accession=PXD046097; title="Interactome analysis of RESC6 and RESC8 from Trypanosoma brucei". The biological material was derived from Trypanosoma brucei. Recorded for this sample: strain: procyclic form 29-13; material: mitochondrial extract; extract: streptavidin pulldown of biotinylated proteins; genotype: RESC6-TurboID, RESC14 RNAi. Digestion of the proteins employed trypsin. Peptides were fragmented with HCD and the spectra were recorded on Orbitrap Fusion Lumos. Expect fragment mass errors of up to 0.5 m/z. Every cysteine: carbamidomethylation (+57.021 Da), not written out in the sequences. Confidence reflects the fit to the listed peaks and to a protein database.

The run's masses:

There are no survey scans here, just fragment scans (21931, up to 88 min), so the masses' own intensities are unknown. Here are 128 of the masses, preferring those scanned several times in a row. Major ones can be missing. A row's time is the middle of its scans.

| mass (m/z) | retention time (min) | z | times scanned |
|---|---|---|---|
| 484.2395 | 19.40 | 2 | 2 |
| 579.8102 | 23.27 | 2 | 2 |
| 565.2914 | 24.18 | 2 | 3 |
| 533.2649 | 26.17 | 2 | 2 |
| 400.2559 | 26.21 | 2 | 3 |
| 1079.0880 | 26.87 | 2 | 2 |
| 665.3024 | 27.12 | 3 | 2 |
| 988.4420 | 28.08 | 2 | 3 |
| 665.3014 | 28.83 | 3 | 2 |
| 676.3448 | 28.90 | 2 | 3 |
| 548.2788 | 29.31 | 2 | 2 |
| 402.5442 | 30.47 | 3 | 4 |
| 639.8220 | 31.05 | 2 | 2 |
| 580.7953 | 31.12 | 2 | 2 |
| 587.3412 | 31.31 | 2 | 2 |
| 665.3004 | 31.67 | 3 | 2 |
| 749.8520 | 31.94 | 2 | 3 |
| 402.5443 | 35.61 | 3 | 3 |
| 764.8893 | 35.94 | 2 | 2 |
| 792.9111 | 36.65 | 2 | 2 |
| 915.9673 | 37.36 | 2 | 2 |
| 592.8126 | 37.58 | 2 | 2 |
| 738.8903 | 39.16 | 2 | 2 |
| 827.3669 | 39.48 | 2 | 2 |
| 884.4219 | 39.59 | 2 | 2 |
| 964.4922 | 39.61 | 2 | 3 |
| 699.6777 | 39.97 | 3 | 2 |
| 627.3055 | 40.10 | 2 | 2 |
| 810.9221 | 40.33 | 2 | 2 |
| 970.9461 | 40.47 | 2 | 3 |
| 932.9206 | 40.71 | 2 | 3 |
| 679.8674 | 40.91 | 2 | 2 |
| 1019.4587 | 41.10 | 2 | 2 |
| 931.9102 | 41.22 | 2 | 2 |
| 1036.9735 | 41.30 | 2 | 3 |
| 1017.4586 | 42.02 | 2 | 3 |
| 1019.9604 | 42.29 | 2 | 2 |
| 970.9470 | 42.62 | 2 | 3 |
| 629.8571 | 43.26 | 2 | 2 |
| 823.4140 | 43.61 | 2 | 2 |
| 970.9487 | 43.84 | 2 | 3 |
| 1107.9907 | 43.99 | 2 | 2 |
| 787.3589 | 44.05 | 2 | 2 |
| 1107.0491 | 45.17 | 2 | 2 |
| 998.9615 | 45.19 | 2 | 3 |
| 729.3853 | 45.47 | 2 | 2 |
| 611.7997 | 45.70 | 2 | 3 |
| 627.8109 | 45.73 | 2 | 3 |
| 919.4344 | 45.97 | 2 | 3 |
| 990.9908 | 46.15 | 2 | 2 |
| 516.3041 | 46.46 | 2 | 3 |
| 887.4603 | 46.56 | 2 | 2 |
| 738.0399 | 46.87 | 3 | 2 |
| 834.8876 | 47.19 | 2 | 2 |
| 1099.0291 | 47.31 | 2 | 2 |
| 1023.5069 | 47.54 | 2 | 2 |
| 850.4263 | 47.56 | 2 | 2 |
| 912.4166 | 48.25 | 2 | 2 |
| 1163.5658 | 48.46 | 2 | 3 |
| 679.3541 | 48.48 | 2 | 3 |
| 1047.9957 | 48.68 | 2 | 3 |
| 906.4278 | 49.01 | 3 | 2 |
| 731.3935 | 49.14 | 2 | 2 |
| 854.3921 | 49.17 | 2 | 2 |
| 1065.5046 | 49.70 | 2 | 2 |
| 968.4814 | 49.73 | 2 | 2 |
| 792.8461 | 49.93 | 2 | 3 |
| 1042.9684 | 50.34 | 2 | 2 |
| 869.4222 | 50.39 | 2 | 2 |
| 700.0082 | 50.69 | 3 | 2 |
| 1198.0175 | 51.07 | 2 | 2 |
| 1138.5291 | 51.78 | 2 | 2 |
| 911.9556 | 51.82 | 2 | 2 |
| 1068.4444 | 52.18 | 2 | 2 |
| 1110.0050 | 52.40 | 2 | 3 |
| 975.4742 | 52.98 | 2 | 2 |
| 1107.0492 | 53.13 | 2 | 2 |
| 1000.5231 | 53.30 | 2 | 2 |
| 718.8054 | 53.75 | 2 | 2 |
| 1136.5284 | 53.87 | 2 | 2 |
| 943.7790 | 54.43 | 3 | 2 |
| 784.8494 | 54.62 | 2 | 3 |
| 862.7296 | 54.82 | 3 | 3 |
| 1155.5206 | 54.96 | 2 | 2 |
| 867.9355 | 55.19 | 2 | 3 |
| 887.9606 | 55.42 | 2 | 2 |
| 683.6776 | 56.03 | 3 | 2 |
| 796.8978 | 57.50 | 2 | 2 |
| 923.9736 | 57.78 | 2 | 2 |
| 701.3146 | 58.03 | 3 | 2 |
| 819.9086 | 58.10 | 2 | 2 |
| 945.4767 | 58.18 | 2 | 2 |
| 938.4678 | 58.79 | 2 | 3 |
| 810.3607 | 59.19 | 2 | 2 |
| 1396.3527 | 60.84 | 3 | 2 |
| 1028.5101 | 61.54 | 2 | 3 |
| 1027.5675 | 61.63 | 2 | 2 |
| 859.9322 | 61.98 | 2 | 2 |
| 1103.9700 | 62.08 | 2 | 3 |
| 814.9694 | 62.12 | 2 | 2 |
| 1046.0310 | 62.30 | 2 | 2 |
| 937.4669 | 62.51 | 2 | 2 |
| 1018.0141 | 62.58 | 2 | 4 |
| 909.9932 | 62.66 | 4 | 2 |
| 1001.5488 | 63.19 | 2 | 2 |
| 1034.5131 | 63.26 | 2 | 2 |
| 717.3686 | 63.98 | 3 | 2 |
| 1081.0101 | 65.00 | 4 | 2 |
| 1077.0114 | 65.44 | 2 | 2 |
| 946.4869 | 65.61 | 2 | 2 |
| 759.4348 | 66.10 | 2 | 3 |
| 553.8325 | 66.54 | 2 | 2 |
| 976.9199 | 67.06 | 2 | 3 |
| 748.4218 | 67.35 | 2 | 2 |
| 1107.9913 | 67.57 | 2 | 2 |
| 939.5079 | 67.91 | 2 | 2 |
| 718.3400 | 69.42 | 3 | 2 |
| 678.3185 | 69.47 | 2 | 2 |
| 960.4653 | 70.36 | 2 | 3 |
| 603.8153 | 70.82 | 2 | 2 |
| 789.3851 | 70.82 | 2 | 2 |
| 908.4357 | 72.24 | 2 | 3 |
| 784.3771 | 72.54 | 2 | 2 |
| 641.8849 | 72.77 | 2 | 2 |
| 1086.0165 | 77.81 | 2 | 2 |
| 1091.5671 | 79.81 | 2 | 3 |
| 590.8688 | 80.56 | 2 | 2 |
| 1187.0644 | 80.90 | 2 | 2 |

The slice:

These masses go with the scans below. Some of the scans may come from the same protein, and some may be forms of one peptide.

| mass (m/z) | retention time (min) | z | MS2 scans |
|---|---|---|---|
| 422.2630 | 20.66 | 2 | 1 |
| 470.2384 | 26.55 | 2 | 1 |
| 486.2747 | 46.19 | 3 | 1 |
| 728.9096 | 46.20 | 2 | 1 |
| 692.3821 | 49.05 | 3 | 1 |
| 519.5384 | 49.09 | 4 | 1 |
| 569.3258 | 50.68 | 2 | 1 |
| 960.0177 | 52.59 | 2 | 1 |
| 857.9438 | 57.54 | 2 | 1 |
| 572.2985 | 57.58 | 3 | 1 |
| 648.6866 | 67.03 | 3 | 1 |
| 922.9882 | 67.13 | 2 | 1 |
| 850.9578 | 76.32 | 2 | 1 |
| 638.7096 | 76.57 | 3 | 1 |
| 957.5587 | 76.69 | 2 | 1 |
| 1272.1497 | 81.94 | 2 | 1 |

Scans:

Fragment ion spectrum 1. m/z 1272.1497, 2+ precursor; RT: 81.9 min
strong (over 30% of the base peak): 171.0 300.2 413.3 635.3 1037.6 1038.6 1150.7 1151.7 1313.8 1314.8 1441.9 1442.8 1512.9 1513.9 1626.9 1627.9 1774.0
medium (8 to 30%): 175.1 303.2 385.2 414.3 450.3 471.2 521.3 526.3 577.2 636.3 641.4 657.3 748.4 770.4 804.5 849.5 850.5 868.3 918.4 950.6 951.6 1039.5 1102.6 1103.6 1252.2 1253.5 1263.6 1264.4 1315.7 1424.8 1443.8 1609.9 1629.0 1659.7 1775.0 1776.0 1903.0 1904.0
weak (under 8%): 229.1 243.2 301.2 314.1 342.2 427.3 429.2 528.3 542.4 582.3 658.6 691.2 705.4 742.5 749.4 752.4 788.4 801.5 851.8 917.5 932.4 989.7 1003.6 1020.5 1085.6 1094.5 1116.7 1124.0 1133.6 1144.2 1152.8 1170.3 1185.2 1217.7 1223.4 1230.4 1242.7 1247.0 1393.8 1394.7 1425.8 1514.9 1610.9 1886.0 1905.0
Annotated peaks: 175.1 (y1), 303.2 (y2), 450.3 (y3), 521.3 (y4), 635.3 (y5), 748.4 (y6), 849.5 (y7), 950.6 (y8), 1037.6 (y9), 1150.7 (y10), 1313.8 (y11), 657.3 (y11^2), 1441.9 (y12), 1512.9 (y13), 1626.9 (y14), 1774.0 (y15), 1903.0 (y16), 171.0 (b2), 300.2 (b3), 413.3 (b4), 526.3 (b5), 641.4 (b6), 770.4 (b7), 917.5 (b8), 1102.6 (b10), 1393.8 (b12), 1020.5 (y9-17), 1133.6 (y10-17), 1424.8 (y12-17), 1609.9 (y14-17), 1886.0 (y16-17), 752.4 (b7-18), 1085.6 (b10-17), 385.2 (a4), 742.5 (a7), 1003.6 (a9), 414.3 (b4+i), 636.3 (y5+i), 749.4 (y6+i), 850.5 (y7+i), 951.6 (y8+i), 1038.6 (y9+i), 1103.6 (b10+i), 1151.7 (y10+i), 1314.8 (y11+i), 1394.7 (b12+i), 1425.8 (y12-17+i), 1442.8 (y12+i), 1513.9 (y13+i), 1610.9 (y14-17+i), 1627.9 (y14+i), 1775.0 (y15+i), 1904.0 (y16+i)
ID: AVELIDEFNAQYISTTLNAFQR
Estimated confidence: secure
Alternative assignments: none found
Source protein: RNA-editing substrate-binding complex 6 protein domain-containing protein (Tb05.26K5.120, Q57ZX7)

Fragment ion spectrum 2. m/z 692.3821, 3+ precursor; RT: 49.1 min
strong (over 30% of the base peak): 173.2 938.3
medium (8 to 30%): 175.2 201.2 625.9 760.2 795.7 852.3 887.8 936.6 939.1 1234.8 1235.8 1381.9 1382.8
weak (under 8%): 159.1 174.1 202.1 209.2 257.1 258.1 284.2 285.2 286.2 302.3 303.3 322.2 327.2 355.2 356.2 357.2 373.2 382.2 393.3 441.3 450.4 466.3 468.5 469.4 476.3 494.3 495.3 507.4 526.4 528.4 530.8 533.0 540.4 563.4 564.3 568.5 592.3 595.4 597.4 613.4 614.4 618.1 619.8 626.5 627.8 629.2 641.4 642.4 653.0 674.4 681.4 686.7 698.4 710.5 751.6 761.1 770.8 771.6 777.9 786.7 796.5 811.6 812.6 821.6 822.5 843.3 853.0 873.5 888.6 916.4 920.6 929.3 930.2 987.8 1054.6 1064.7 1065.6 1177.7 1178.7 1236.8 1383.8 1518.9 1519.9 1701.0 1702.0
Annotated peaks: 175.2 (y1), 450.4 (y3), 563.4 (y4), 821.6 (y6), 936.6 (y7), 1064.7 (y8), 533.0 (y8^2), 1177.7 (y9), 1234.8 (y10), 618.1 (y10^2), 1381.9 (y11), 1518.9 (y12), 760.2 (y12^2), 795.7 (y13^2), 852.3 (y14^2), 887.8 (y15^2), 938.3 (y16^2), 625.9 (y16^3), 987.8 (y17^2), 201.2 (b2), 302.3 (b3), 373.2 (b4), 1383.8 (b13), 286.2 (y2-17), 284.2 (b3-18), 355.2 (b4-18), 173.2 (a2), 564.3 (y4+i), 822.5 (y6+i), 1065.6 (y8+i), 1178.7 (y9+i), 1235.8 (y10+i), 1382.8 (y11+i), 1519.9 (y12+i)
ID: TVTALAHFGLKDEELFKR
Estimated confidence: secure
Alternative assignments: none found
Source protein: RNA-editing substrate-binding complex 6 protein domain-containing protein (Tb05.26K5.120, Q57ZX7)

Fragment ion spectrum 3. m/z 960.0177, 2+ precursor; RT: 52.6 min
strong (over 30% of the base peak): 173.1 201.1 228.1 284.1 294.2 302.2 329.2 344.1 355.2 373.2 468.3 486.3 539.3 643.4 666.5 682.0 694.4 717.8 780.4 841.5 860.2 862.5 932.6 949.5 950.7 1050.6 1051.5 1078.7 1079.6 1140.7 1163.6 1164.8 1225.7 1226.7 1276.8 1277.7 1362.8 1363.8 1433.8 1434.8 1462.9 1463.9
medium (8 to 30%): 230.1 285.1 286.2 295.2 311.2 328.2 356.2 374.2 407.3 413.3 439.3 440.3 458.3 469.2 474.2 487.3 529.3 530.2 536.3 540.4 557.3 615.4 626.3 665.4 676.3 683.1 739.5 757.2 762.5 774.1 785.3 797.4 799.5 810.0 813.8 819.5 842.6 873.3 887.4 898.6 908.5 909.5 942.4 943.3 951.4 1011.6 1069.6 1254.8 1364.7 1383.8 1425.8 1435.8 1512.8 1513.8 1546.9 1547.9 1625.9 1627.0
Against scan 2, the neutral mass is about 156.10 Da lighter. The peaks in common include scan 2's b2, b3, b4 and b13. Moved by the same mass: scan 2's y3 to 294.2 (y2 here), y4 to 407.3 (y3 here), y6 to 665.4 (y5 here), y7 to 780.4 (y6 here), y8 to 908.5 (y7 here).
Annotated peaks: 294.2 (y2), 407.3 (y3), 536.3 (y4), 665.4 (y5), 780.4 (y6), 908.5 (y7), 1078.7 (y9), 1225.7 (y10), 1362.8 (y11), 682.0 (y11^2), 1433.8 (y12), 1546.9 (y13), 774.1 (y13^2), 860.2 (y15^2), 909.5 (y16^2), 201.1 (b2), 302.2 (b3), 373.2 (b4), 486.3 (b5), 557.3 (b6), 694.4 (b7), 841.5 (b8), 898.6 (b9), 1011.6 (b10), 1254.8 (b12), 1383.8 (b13), 1512.8 (b14), 757.2 (b14^2), 1625.9 (b15), 762.5 (y6-18), 284.1 (b3-18), 355.2 (b4-18), 468.3 (b5-18), 173.1 (a2), 458.3 (a5), 529.3 (a6), 356.2 (b4-18+i), 842.6 (b8+i), 1079.6 (y9+i), 1226.7 (y10+i), 1363.8 (y11+i), 1434.8 (y12+i), 1513.8 (b14+i), 1547.9 (y13+i), 1627.0 (b15+i)
ID: TVTALAHFGLKDEELFK
Estimated confidence: secure
Alternative assignments: none found
Source protein: RNA-editing substrate-binding complex 6 protein domain-containing protein (Tb05.26K5.120, Q57ZX7)

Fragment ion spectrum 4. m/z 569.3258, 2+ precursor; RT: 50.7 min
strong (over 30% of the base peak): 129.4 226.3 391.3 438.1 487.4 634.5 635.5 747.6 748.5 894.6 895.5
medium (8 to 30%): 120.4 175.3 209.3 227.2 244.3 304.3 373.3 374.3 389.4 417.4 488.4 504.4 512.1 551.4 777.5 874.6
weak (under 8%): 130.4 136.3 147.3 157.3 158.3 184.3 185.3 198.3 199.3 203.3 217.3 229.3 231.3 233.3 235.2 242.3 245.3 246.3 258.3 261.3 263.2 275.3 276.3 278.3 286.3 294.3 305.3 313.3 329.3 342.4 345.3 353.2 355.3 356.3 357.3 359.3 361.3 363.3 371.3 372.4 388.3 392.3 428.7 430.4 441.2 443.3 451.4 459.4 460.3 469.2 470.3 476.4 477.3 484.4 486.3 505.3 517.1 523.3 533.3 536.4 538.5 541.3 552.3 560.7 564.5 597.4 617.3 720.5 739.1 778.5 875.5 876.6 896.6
Annotated peaks: 175.3 (y1), 246.3 (y2), 359.3 (y3), 430.4 (y4), 487.4 (y5), 634.5 (y6), 747.6 (y7), 894.6 (y8), 512.1 (y9^2), 391.3 (b3), 504.4 (b4), 229.3 (y2-17), 470.3 (y5-17), 226.3 (b2-18), 373.3 (b3-18), 486.3 (b4-18), 874.6 (b8-18), 363.3 (a3), 476.4 (a4), 244.3 (b2 or y5^2), 392.3 (b3+i), 488.4 (y5+i), 635.5 (y6+i), 748.5 (y7+i), 895.5 (y8+i)
ID: DKFLFGAIAR
Estimated confidence: secure
Alternative assignments: none found
Source protein: RNA-editing substrate-binding complex 6 protein domain-containing protein (Tb05.26K5.120, Q57ZX7)

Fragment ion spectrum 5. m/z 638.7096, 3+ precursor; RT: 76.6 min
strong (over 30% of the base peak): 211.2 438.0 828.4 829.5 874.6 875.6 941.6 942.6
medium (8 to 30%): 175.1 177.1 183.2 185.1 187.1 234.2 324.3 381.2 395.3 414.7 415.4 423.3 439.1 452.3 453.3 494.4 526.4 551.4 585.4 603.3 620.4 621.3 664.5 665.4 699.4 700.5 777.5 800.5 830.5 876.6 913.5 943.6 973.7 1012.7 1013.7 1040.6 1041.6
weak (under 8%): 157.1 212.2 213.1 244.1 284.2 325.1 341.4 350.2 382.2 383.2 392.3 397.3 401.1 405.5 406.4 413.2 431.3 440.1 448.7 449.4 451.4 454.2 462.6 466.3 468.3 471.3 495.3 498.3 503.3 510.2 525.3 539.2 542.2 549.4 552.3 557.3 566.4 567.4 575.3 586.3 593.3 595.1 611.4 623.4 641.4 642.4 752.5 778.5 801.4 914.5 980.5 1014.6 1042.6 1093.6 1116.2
Annotated peaks: 234.2 (y2), 381.2 (y3), 452.3 (y4), 551.4 (y5), 664.5 (y6), 777.5 (y7), 874.6 (y8), 438.0 (y8^2), 973.7 (y9), 585.4 (b5), 699.4 (b6), 828.4 (b7), 941.6 (b8), 471.3 (b8^2), 1040.6 (b9), 468.3 (b4-18), 567.4 (b5-18), 800.5 (a7), 382.2 (y3+i), 552.3 (y5+i), 586.3 (b5+i), 700.5 (b6+i), 778.5 (y7+i), 829.5 (b7+i), 875.6 (y8+i), 942.6 (b8+i), 1041.6 (b9+i)
ID: ERVTVNELVPLIVAFSK
Estimated confidence: secure
Alternative assignments: none found
Source protein: RNA-editing substrate-binding complex 6 protein domain-containing protein (Tb05.26K5.120, Q57ZX7)

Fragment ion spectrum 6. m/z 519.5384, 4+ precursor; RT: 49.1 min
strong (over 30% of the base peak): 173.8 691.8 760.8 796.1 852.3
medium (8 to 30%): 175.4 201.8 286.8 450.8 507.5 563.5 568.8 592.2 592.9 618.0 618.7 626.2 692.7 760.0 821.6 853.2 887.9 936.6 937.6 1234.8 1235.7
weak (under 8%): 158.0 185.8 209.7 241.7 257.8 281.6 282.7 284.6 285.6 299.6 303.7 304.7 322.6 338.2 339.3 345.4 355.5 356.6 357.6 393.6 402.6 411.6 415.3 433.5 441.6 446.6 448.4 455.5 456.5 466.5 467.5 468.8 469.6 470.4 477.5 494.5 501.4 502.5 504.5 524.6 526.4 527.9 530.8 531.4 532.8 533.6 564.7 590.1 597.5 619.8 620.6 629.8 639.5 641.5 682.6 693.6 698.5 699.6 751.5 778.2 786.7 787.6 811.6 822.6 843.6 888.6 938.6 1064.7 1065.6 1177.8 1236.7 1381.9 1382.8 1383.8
The same neutral mass as scan 2, at another charge and at about the same time. Recurring here: that scan's y8, y9, y10, y10^2, y11, y12^2, y14^2 and y15^2.
Annotated peaks: 175.4 (y1), 563.5 (y4), 821.6 (y6), 936.6 (y7), 1064.7 (y8), 1177.8 (y9), 1234.8 (y10), 618.0 (y10^2), 1381.9 (y11), 691.8 (y11^2), 760.0 (y12^2), 852.3 (y14^2), 887.9 (y15^2), 564.7 (y4+i), 822.6 (y6+i), 937.6 (y7+i), 1065.6 (y8+i), 1235.7 (y10+i), 1382.8 (y11+i)
ID: TVTALAHFGLKDEELFKR
Estimated confidence: secure
Alternative assignments: none found
Source protein: RNA-editing substrate-binding complex 6 protein domain-containing protein (Tb05.26K5.120, Q57ZX7)

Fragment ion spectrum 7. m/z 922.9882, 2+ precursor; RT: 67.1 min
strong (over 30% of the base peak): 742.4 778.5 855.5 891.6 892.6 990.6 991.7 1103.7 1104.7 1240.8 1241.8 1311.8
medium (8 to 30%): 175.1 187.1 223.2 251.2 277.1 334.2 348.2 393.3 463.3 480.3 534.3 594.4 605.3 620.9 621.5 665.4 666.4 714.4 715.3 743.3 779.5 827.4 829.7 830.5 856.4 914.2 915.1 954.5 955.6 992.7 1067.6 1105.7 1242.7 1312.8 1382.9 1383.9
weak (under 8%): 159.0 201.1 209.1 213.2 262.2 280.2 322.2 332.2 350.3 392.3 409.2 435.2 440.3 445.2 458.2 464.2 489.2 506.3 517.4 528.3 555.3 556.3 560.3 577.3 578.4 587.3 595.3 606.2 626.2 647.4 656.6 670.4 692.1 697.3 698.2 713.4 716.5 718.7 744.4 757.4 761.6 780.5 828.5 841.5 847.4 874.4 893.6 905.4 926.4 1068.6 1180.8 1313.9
Annotated peaks: 175.1 (y1), 262.2 (y2), 409.2 (y3), 480.3 (y4), 594.4 (y5), 665.4 (y6), 778.5 (y7), 891.6 (y8), 990.6 (y9), 1103.7 (y10), 1240.8 (y11), 620.9 (y11^2), 1311.8 (y12), 656.6 (y12^2), 1382.9 (y13), 692.1 (y13^2), 187.1 (b2), 334.2 (b3), 463.3 (b4), 534.3 (b5), 605.3 (b6), 742.4 (b7), 855.5 (b8), 954.5 (b9), 1067.6 (b10), 1180.8 (b11), 392.3 (y3-17), 445.2 (b4-18), 587.3 (b6-18), 435.2 (a4), 506.3 (a5), 714.4 (a7), 914.2 (precursor-18^2), 464.2 (b4+i), 666.4 (y6+i), 743.3 (b7+i), 779.5 (y7+i), 856.4 (b8+i), 892.6 (y8+i), 955.6 (b9+i), 991.7 (y9+i), 1068.6 (b10+i), 1104.7 (y10+i), 1241.8 (y11+i), 1312.8 (y12+i), 1383.9 (y13+i)
ID: GEFEAAHLVILANAFSR
Estimated confidence: secure
Alternative assignments: none found
Source protein: RNA-editing substrate-binding complex 6 protein domain-containing protein (Tb05.26K5.120, Q57ZX7)

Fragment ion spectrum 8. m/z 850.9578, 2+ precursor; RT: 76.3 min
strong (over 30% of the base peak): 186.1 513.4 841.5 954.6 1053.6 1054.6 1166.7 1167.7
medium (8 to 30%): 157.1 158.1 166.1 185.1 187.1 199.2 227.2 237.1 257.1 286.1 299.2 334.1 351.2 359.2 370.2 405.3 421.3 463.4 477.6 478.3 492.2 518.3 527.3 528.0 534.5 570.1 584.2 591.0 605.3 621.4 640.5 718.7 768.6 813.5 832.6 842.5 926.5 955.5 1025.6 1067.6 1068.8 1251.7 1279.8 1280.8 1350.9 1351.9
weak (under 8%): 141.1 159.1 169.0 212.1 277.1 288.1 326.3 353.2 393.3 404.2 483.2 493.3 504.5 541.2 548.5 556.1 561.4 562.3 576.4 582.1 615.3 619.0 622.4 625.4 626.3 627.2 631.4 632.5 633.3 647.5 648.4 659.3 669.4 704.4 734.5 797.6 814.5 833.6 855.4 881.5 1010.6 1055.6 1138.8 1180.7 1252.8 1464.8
Annotated peaks: 166.1 (y1), 237.1 (y2), 351.2 (y3), 648.4 (y6), 157.1 (b2), 286.1 (b3), 562.3 (b5), 633.3 (b6), 704.4 (b7), 841.5 (b8), 421.3 (b8^2), 954.6 (b9), 1053.6 (b10), 527.3 (b10^2), 1166.7 (b11), 1279.8 (b12), 640.5 (b12^2), 1350.9 (b13), 1464.8 (b14), 768.6 (b15^2), 334.1 (y3-17), 404.2 (y4-18), 518.3 (y5-17), 631.4 (y6-17), 615.3 (b6-18), 605.3 (a6), 813.5 (a8), 926.5 (a9), 1025.6 (a10), 1138.8 (a11), 405.3 (a4 or y4-17), 1251.7 (y12-17 or a12), 842.5 (b8+i), 955.5 (b9+i), 1054.6 (b10+i), 1167.7 (b11+i), 1280.8 (b12+i), 1351.9 (b13+i)
ID: VGEFEAAHLVILANAF
Estimated confidence: secure
Alternative assignments: none found
Source protein: RNA-editing substrate-binding complex 6 protein domain-containing protein (Tb05.26K5.120, Q57ZX7)

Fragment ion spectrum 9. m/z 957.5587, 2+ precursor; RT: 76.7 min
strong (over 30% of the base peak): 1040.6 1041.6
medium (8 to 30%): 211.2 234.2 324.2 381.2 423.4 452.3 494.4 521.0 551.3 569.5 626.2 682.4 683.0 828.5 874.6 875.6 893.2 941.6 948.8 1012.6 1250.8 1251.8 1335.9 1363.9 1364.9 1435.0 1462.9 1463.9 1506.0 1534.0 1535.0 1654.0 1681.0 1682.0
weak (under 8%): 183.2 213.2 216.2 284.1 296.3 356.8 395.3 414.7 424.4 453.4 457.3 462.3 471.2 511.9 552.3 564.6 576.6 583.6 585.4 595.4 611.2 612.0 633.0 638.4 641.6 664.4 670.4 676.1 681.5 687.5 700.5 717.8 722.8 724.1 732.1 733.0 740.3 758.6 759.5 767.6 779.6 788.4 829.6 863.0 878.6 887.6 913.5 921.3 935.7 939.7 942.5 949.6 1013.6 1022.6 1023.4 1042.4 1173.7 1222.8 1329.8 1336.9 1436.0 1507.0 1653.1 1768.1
Same neutral mass as scan 5, at another charge and at about the same time. Recurring here: that scan's b8, b9, y2, y3, y4, y5, y6 and y8.
Annotated peaks: 234.2 (y2), 381.2 (y3), 452.3 (y4), 551.3 (y5), 664.4 (y6), 874.6 (y8), 1329.8 (y12), 893.2 (y16^2), 585.4 (b5), 828.5 (b7), 941.6 (b8), 1040.6 (b9), 521.0 (b9^2), 569.5 (b10^2), 1250.8 (b11), 626.2 (b11^2), 1363.9 (b12), 1462.9 (b13), 1534.0 (b14), 1681.0 (b15), 216.2 (y2-18), 759.5 (y7-18), 681.5 (b6-18), 682.4 (b6-17), 1022.6 (b9-18), 913.5 (a8), 1012.6 (a9), 1222.8 (a11), 1435.0 (a13), 1506.0 (a14), 1653.1 (a15), 948.8 (precursor-18^2), 453.4 (y4+i), 552.3 (y5+i), 829.6 (b7+i), 875.6 (y8+i), 942.5 (b8+i), 1041.6 (b9+i), 1251.8 (b11+i), 1364.9 (b12+i), 1463.9 (b13+i), 1535.0 (b14+i), 1682.0 (b15+i)
ID: ERVTVNELVPLIVAFSK
Estimated confidence: secure
Alternative assignments: none found
Source protein: RNA-editing substrate-binding complex 6 protein domain-containing protein (Tb05.26K5.120, Q57ZX7)

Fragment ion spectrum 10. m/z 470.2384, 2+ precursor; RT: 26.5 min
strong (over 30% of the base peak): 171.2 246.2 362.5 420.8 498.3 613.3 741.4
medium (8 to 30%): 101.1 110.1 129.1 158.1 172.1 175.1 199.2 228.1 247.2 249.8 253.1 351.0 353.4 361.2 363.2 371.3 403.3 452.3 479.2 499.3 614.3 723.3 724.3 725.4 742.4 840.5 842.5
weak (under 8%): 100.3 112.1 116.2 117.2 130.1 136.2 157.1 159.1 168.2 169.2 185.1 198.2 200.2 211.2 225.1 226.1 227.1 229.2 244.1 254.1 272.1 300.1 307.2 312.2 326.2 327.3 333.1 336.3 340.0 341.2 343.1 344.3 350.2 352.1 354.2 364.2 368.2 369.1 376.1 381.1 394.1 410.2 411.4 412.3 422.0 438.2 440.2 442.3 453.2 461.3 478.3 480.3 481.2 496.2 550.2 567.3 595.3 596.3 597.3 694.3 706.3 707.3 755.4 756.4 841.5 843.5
Annotated peaks: 175.1 (y1), 246.2 (y2), 361.2 (y3), 498.3 (y4), 249.8 (y4^2), 613.3 (y5), 741.4 (y6), 371.3 (y6^2), 840.5 (y7), 420.8 (y7^2), 199.2 (b2), 327.3 (b3), 442.3 (b4), 694.3 (b6), 157.1 (y1-18), 158.1 (y1-17), 228.1 (y2-18), 595.3 (y5-18), 596.3 (y5-17), 723.3 (y6-18), 724.3 (y6-17), 171.2 (a2), 110.1 (imm H), 499.3 (y4+i), 614.3 (y5+i), 725.4 (y6-17+i), 742.4 (y6+i), 841.5 (y7+i)
ID: VVQDHDAR
Estimated confidence: secure
Alternative assignments: none found
Source protein: RNA-editing substrate-binding complex 6 protein domain-containing protein (Tb05.26K5.120, Q57ZX7)

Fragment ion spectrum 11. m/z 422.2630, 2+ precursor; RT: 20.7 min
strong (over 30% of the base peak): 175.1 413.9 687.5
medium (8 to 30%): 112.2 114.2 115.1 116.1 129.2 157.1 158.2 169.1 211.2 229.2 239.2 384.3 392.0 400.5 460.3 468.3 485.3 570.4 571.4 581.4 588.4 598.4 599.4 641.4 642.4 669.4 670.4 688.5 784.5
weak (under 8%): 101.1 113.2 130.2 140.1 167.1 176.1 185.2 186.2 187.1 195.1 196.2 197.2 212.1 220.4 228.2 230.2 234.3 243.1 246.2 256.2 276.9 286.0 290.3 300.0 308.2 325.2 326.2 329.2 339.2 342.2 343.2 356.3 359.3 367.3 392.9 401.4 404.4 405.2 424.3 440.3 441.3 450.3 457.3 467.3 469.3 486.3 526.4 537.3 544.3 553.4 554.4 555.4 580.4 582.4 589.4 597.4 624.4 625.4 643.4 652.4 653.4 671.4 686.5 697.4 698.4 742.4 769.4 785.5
Annotated peaks: 175.1 (y1), 246.2 (y2), 359.3 (y3), 460.3 (y4), 588.4 (y5), 687.5 (y6), 256.2 (b2), 384.3 (b3), 485.3 (b4), 598.4 (b5), 669.4 (b6), 157.1 (y1-18), 158.2 (y1-17), 229.2 (y2-17), 342.2 (y3-17), 239.2 (b2-17), 367.3 (b3-17), 467.3 (b4-18), 468.3 (b4-17), 580.4 (b5-18), 581.4 (b5-17), 652.4 (b6-17), 129.2 (a1), 356.3 (a3), 641.4 (a6), 570.4 (y5-18 or a5), 469.3 (b4-17+i), 486.3 (b4+i), 582.4 (b5-17+i), 589.4 (y5+i), 599.4 (b5+i), 653.4 (b6-17+i), 688.5 (y6+i)
ID: RVQTLAR
Estimated confidence: secure
Alternative assignments: none found
Source protein: RNA-editing substrate-binding complex 6 protein domain-containing protein (Tb05.26K5.120, Q57ZX7)

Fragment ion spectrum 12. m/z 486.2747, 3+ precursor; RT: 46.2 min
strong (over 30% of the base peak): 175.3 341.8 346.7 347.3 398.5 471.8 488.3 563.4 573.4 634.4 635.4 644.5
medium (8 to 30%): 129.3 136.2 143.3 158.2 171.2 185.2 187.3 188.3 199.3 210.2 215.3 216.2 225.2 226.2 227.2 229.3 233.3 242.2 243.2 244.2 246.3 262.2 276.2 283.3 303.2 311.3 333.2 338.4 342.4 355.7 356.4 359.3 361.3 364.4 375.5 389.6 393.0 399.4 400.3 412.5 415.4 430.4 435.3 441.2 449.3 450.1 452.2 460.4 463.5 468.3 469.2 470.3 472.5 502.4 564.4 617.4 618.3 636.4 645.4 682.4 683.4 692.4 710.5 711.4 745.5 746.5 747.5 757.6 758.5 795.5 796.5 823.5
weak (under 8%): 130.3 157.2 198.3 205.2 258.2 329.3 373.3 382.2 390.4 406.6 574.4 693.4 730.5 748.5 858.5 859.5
Against scan 4, the neutral mass is about 319.17 Da heavier. Shared peaks include scan 4's y1, y2, y3, y4, y6 and y7. Shifted by that mass: scan 4's b3 to 710.5 (b5 here), b4 to 823.5 (b6 here).
Annotated peaks: 175.3 (y1), 246.3 (y2), 359.3 (y3), 430.4 (y4), 634.4 (y6), 747.5 (y7), 341.8 (y9^3), 435.3 (b3), 563.4 (b4), 710.5 (b5), 823.5 (b6), 412.5 (b6^2), 157.2 (y1-18), 158.2 (y1-17), 730.5 (y7-17), 303.2 (b2-17), 692.4 (b5-18), 564.4 (b4+i), 635.4 (y6+i), 711.4 (b5+i), 748.5 (y7+i)
ID: YRDKFLFGAIAR
Estimated confidence: secure
Alternative assignments: none found
Source protein: RNA-editing substrate-binding complex 6 protein domain-containing protein (Tb05.26K5.120, Q57ZX7)

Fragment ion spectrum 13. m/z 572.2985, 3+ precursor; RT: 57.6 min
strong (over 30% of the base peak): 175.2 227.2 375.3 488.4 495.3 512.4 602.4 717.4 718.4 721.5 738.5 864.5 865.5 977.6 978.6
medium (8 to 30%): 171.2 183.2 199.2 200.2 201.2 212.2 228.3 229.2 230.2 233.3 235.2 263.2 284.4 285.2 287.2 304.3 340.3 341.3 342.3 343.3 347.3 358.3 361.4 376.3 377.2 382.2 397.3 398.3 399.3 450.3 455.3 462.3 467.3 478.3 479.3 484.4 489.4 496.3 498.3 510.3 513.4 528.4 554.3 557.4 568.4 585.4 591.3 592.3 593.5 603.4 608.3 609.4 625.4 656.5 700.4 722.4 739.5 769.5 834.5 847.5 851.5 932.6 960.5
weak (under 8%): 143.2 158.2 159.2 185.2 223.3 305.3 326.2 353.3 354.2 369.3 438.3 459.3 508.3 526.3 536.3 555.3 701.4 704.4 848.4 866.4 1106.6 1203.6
Annotated peaks: 175.2 (y1), 304.3 (y2), 375.3 (y3), 488.4 (y4), 602.4 (y5), 717.4 (y6), 864.5 (y7), 977.6 (y8), 1106.6 (y9), 1203.6 (y10), 171.2 (b2), 398.3 (b4), 512.4 (b5), 609.4 (b6), 738.5 (b7), 851.5 (b8), 557.4 (b10^2), 158.2 (y1-17), 287.2 (y2-17), 358.3 (y3-17), 585.4 (y5-17), 700.4 (y6-17), 847.5 (y7-17), 960.5 (y8-17), 495.3 (b5-17), 143.2 (a2), 484.4 (a5), 376.3 (y3+i), 496.3 (b5-17+i), 513.4 (b5+i), 603.4 (y5+i), 701.4 (y6-17+i), 718.4 (y6+i), 739.5 (b7+i), 848.4 (y7-17+i), 865.5 (y7+i), 978.6 (y8+i)
ID: IGINNPELFDNLAER
Estimated confidence: secure
Alternative assignments: none found
Source protein: RNA-editing substrate-binding complex 6 protein domain-containing protein (Tb05.26K5.120, Q57ZX7)

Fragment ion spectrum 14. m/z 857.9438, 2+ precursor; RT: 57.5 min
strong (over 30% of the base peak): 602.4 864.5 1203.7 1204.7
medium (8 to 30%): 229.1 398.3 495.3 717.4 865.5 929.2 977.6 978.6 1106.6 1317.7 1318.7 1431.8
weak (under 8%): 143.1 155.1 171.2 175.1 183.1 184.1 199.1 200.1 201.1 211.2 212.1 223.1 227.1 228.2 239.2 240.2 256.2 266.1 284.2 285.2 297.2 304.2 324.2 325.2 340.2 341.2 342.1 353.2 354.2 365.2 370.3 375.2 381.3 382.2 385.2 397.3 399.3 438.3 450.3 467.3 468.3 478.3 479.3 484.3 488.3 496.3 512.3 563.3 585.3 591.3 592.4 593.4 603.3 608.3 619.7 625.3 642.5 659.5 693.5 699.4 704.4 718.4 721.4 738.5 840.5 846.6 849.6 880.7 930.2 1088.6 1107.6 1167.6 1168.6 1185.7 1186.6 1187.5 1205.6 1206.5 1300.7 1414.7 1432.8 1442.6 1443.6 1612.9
The same neutral mass as scan 13, in a different charge state and at about the same time. The peaks in common include that scan's y3, y4, y5, y6, y7, y8, y9 and y10.
Annotated peaks: 175.1 (y1), 304.2 (y2), 375.2 (y3), 488.3 (y4), 602.4 (y5), 717.4 (y6), 864.5 (y7), 977.6 (y8), 1106.6 (y9), 1203.7 (y10), 1317.7 (y11), 659.5 (y11^2), 1431.8 (y12), 171.2 (b2), 284.2 (b3), 398.3 (b4), 512.3 (b5), 738.5 (b7), 699.4 (y6-18), 1088.6 (y9-18), 1185.7 (y10-18), 1186.6 (y10-17), 1300.7 (y11-17), 381.3 (b4-17), 495.3 (b5-17), 721.4 (b7-17), 143.1 (a2), 256.2 (a3), 496.3 (b5-17+i), 603.3 (y5+i), 718.4 (y6+i), 865.5 (y7+i), 978.6 (y8+i), 1107.6 (y9+i), 1187.5 (y10-17+i), 1204.7 (y10+i), 1318.7 (y11+i), 1432.8 (y12+i)
ID: IGINNPELFDNLAER
Estimated confidence: secure
Alternative assignments: none found
Source protein: RNA-editing substrate-binding complex 6 protein domain-containing protein (Tb05.26K5.120, Q57ZX7)

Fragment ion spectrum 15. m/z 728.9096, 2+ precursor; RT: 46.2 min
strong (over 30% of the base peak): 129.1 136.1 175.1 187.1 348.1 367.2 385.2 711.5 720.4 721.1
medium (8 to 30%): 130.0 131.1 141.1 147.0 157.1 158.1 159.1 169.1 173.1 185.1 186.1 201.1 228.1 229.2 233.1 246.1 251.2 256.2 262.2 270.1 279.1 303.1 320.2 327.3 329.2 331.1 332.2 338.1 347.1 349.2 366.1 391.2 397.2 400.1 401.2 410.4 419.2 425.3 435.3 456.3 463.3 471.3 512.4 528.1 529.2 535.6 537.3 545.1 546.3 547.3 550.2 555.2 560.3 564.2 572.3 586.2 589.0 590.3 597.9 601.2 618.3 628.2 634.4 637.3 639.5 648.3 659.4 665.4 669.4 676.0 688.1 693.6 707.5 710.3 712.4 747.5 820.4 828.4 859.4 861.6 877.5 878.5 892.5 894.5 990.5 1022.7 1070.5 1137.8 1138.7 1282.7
Same neutral mass as scan 12, at another charge and at about the same time. Recurring here: that scan's b3, b5, y1, y2, y6 and y7.
Annotated peaks: 175.1 (y1), 246.1 (y2), 634.4 (y6), 747.5 (y7), 894.5 (y8), 1022.7 (y9), 1137.8 (y10), 320.2 (b2), 435.3 (b3), 710.3 (b5), 1282.7 (b11), 157.1 (y1-18), 228.1 (y2-18), 229.2 (y2-17), 303.1 (b2-17), 1138.7 (y10+i)
ID: YRDKFLFGAIAR
Estimated confidence: secure
Alternative assignments: none found
Source protein: RNA-editing substrate-binding complex 6 protein domain-containing protein (Tb05.26K5.120, Q57ZX7)

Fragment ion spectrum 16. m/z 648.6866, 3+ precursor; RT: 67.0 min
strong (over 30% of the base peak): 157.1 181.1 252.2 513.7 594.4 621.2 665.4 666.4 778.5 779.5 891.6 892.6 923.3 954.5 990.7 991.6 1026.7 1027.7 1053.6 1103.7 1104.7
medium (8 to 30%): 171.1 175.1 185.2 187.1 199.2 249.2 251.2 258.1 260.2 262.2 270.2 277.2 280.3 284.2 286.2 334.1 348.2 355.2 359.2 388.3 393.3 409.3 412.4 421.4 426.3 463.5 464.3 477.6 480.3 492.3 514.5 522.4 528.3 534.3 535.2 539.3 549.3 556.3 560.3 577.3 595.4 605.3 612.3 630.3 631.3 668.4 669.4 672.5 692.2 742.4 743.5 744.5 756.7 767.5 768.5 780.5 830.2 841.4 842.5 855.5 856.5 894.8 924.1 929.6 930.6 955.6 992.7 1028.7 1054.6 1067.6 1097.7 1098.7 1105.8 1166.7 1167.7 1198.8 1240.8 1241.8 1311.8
Compared with scan 7, this peptide measures about 99.08 Da heavier. Shared peaks include that scan's y7, y8, y9, y10, y11, y11^2, y12 and y13^2. Moved by the same mass: that scan's b2 to 286.2 (b3 here), b7 to 841.4 (b8 here), b8 to 954.5 (b9 here), b9 to 1053.6 (b10 here), b10 to 1166.7 (b11 here).
Annotated peaks: 175.1 (y1), 262.2 (y2), 409.3 (y3), 480.3 (y4), 594.4 (y5), 665.4 (y6), 778.5 (y7), 891.6 (y8), 990.7 (y9), 1103.7 (y10), 1240.8 (y11), 621.2 (y11^2), 1311.8 (y12), 692.2 (y13^2), 756.7 (y14^2), 830.2 (y15^2), 894.8 (y16^2), 923.3 (y17^2), 157.1 (b2), 286.2 (b3), 841.4 (b8), 421.4 (b8^2), 954.5 (b9), 1053.6 (b10), 1166.7 (b11), 768.5 (b15^2), 577.3 (y5-17), 534.3 (a5), 595.4 (y5+i), 666.4 (y6+i), 779.5 (y7+i), 842.5 (b8+i), 892.6 (y8+i), 955.6 (b9+i), 991.6 (y9+i), 1054.6 (b10+i), 1104.7 (y10+i), 1167.7 (b11+i), 1241.8 (y11+i)
ID: VGEFEAAHLVILANAFSR
Estimated confidence: secure
Alternative assignments: none found
Source protein: RNA-editing substrate-binding complex 6 protein domain-containing protein (Tb05.26K5.120, Q57ZX7)

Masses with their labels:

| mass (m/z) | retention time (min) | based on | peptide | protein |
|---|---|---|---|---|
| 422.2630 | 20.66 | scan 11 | RVQTLAR | Tb05.26K5.120 |
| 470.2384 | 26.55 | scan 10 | VVQDHDAR | Tb05.26K5.120 |
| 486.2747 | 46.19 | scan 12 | YRDKFLFGAIAR | Tb05.26K5.120 |
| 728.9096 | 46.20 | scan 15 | YRDKFLFGAIAR | Tb05.26K5.120 |
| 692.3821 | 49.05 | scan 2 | TVTALAHFGLKDEELFKR | Tb05.26K5.120 |
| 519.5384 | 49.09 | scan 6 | TVTALAHFGLKDEELFKR | Tb05.26K5.120 |
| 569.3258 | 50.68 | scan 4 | DKFLFGAIAR | Tb05.26K5.120 |
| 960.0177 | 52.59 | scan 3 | TVTALAHFGLKDEELFK | Tb05.26K5.120 |
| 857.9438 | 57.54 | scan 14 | IGINNPELFDNLAER | Tb05.26K5.120 |
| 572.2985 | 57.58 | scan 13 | IGINNPELFDNLAER | Tb05.26K5.120 |
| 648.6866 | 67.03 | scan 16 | VGEFEAAHLVILANAFSR | Tb05.26K5.120 |
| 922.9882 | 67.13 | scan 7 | GEFEAAHLVILANAFSR | Tb05.26K5.120 |
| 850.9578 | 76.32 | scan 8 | VGEFEAAHLVILANAF | Tb05.26K5.120 |
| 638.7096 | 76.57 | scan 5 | ERVTVNELVPLIVAFSK | Tb05.26K5.120 |
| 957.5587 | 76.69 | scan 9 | ERVTVNELVPLIVAFSK | Tb05.26K5.120 |
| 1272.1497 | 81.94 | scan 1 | AVELIDEFNAQYISTTLNAFQR | Tb05.26K5.120 |

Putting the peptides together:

- Scans 1, 2, 3, 4, 5, 6, 7, 8, 9, 10, 11, 12, 13, 14, 15 and 16: 12 peptides of RNA-editing substrate-binding complex 6 protein domain-containing protein (Tb05.26K5.120, Q57ZX7). These scans cover residues 209-233, 236-247, 254-270, 323-359, 363-370 and 375-392 of its 516 residues.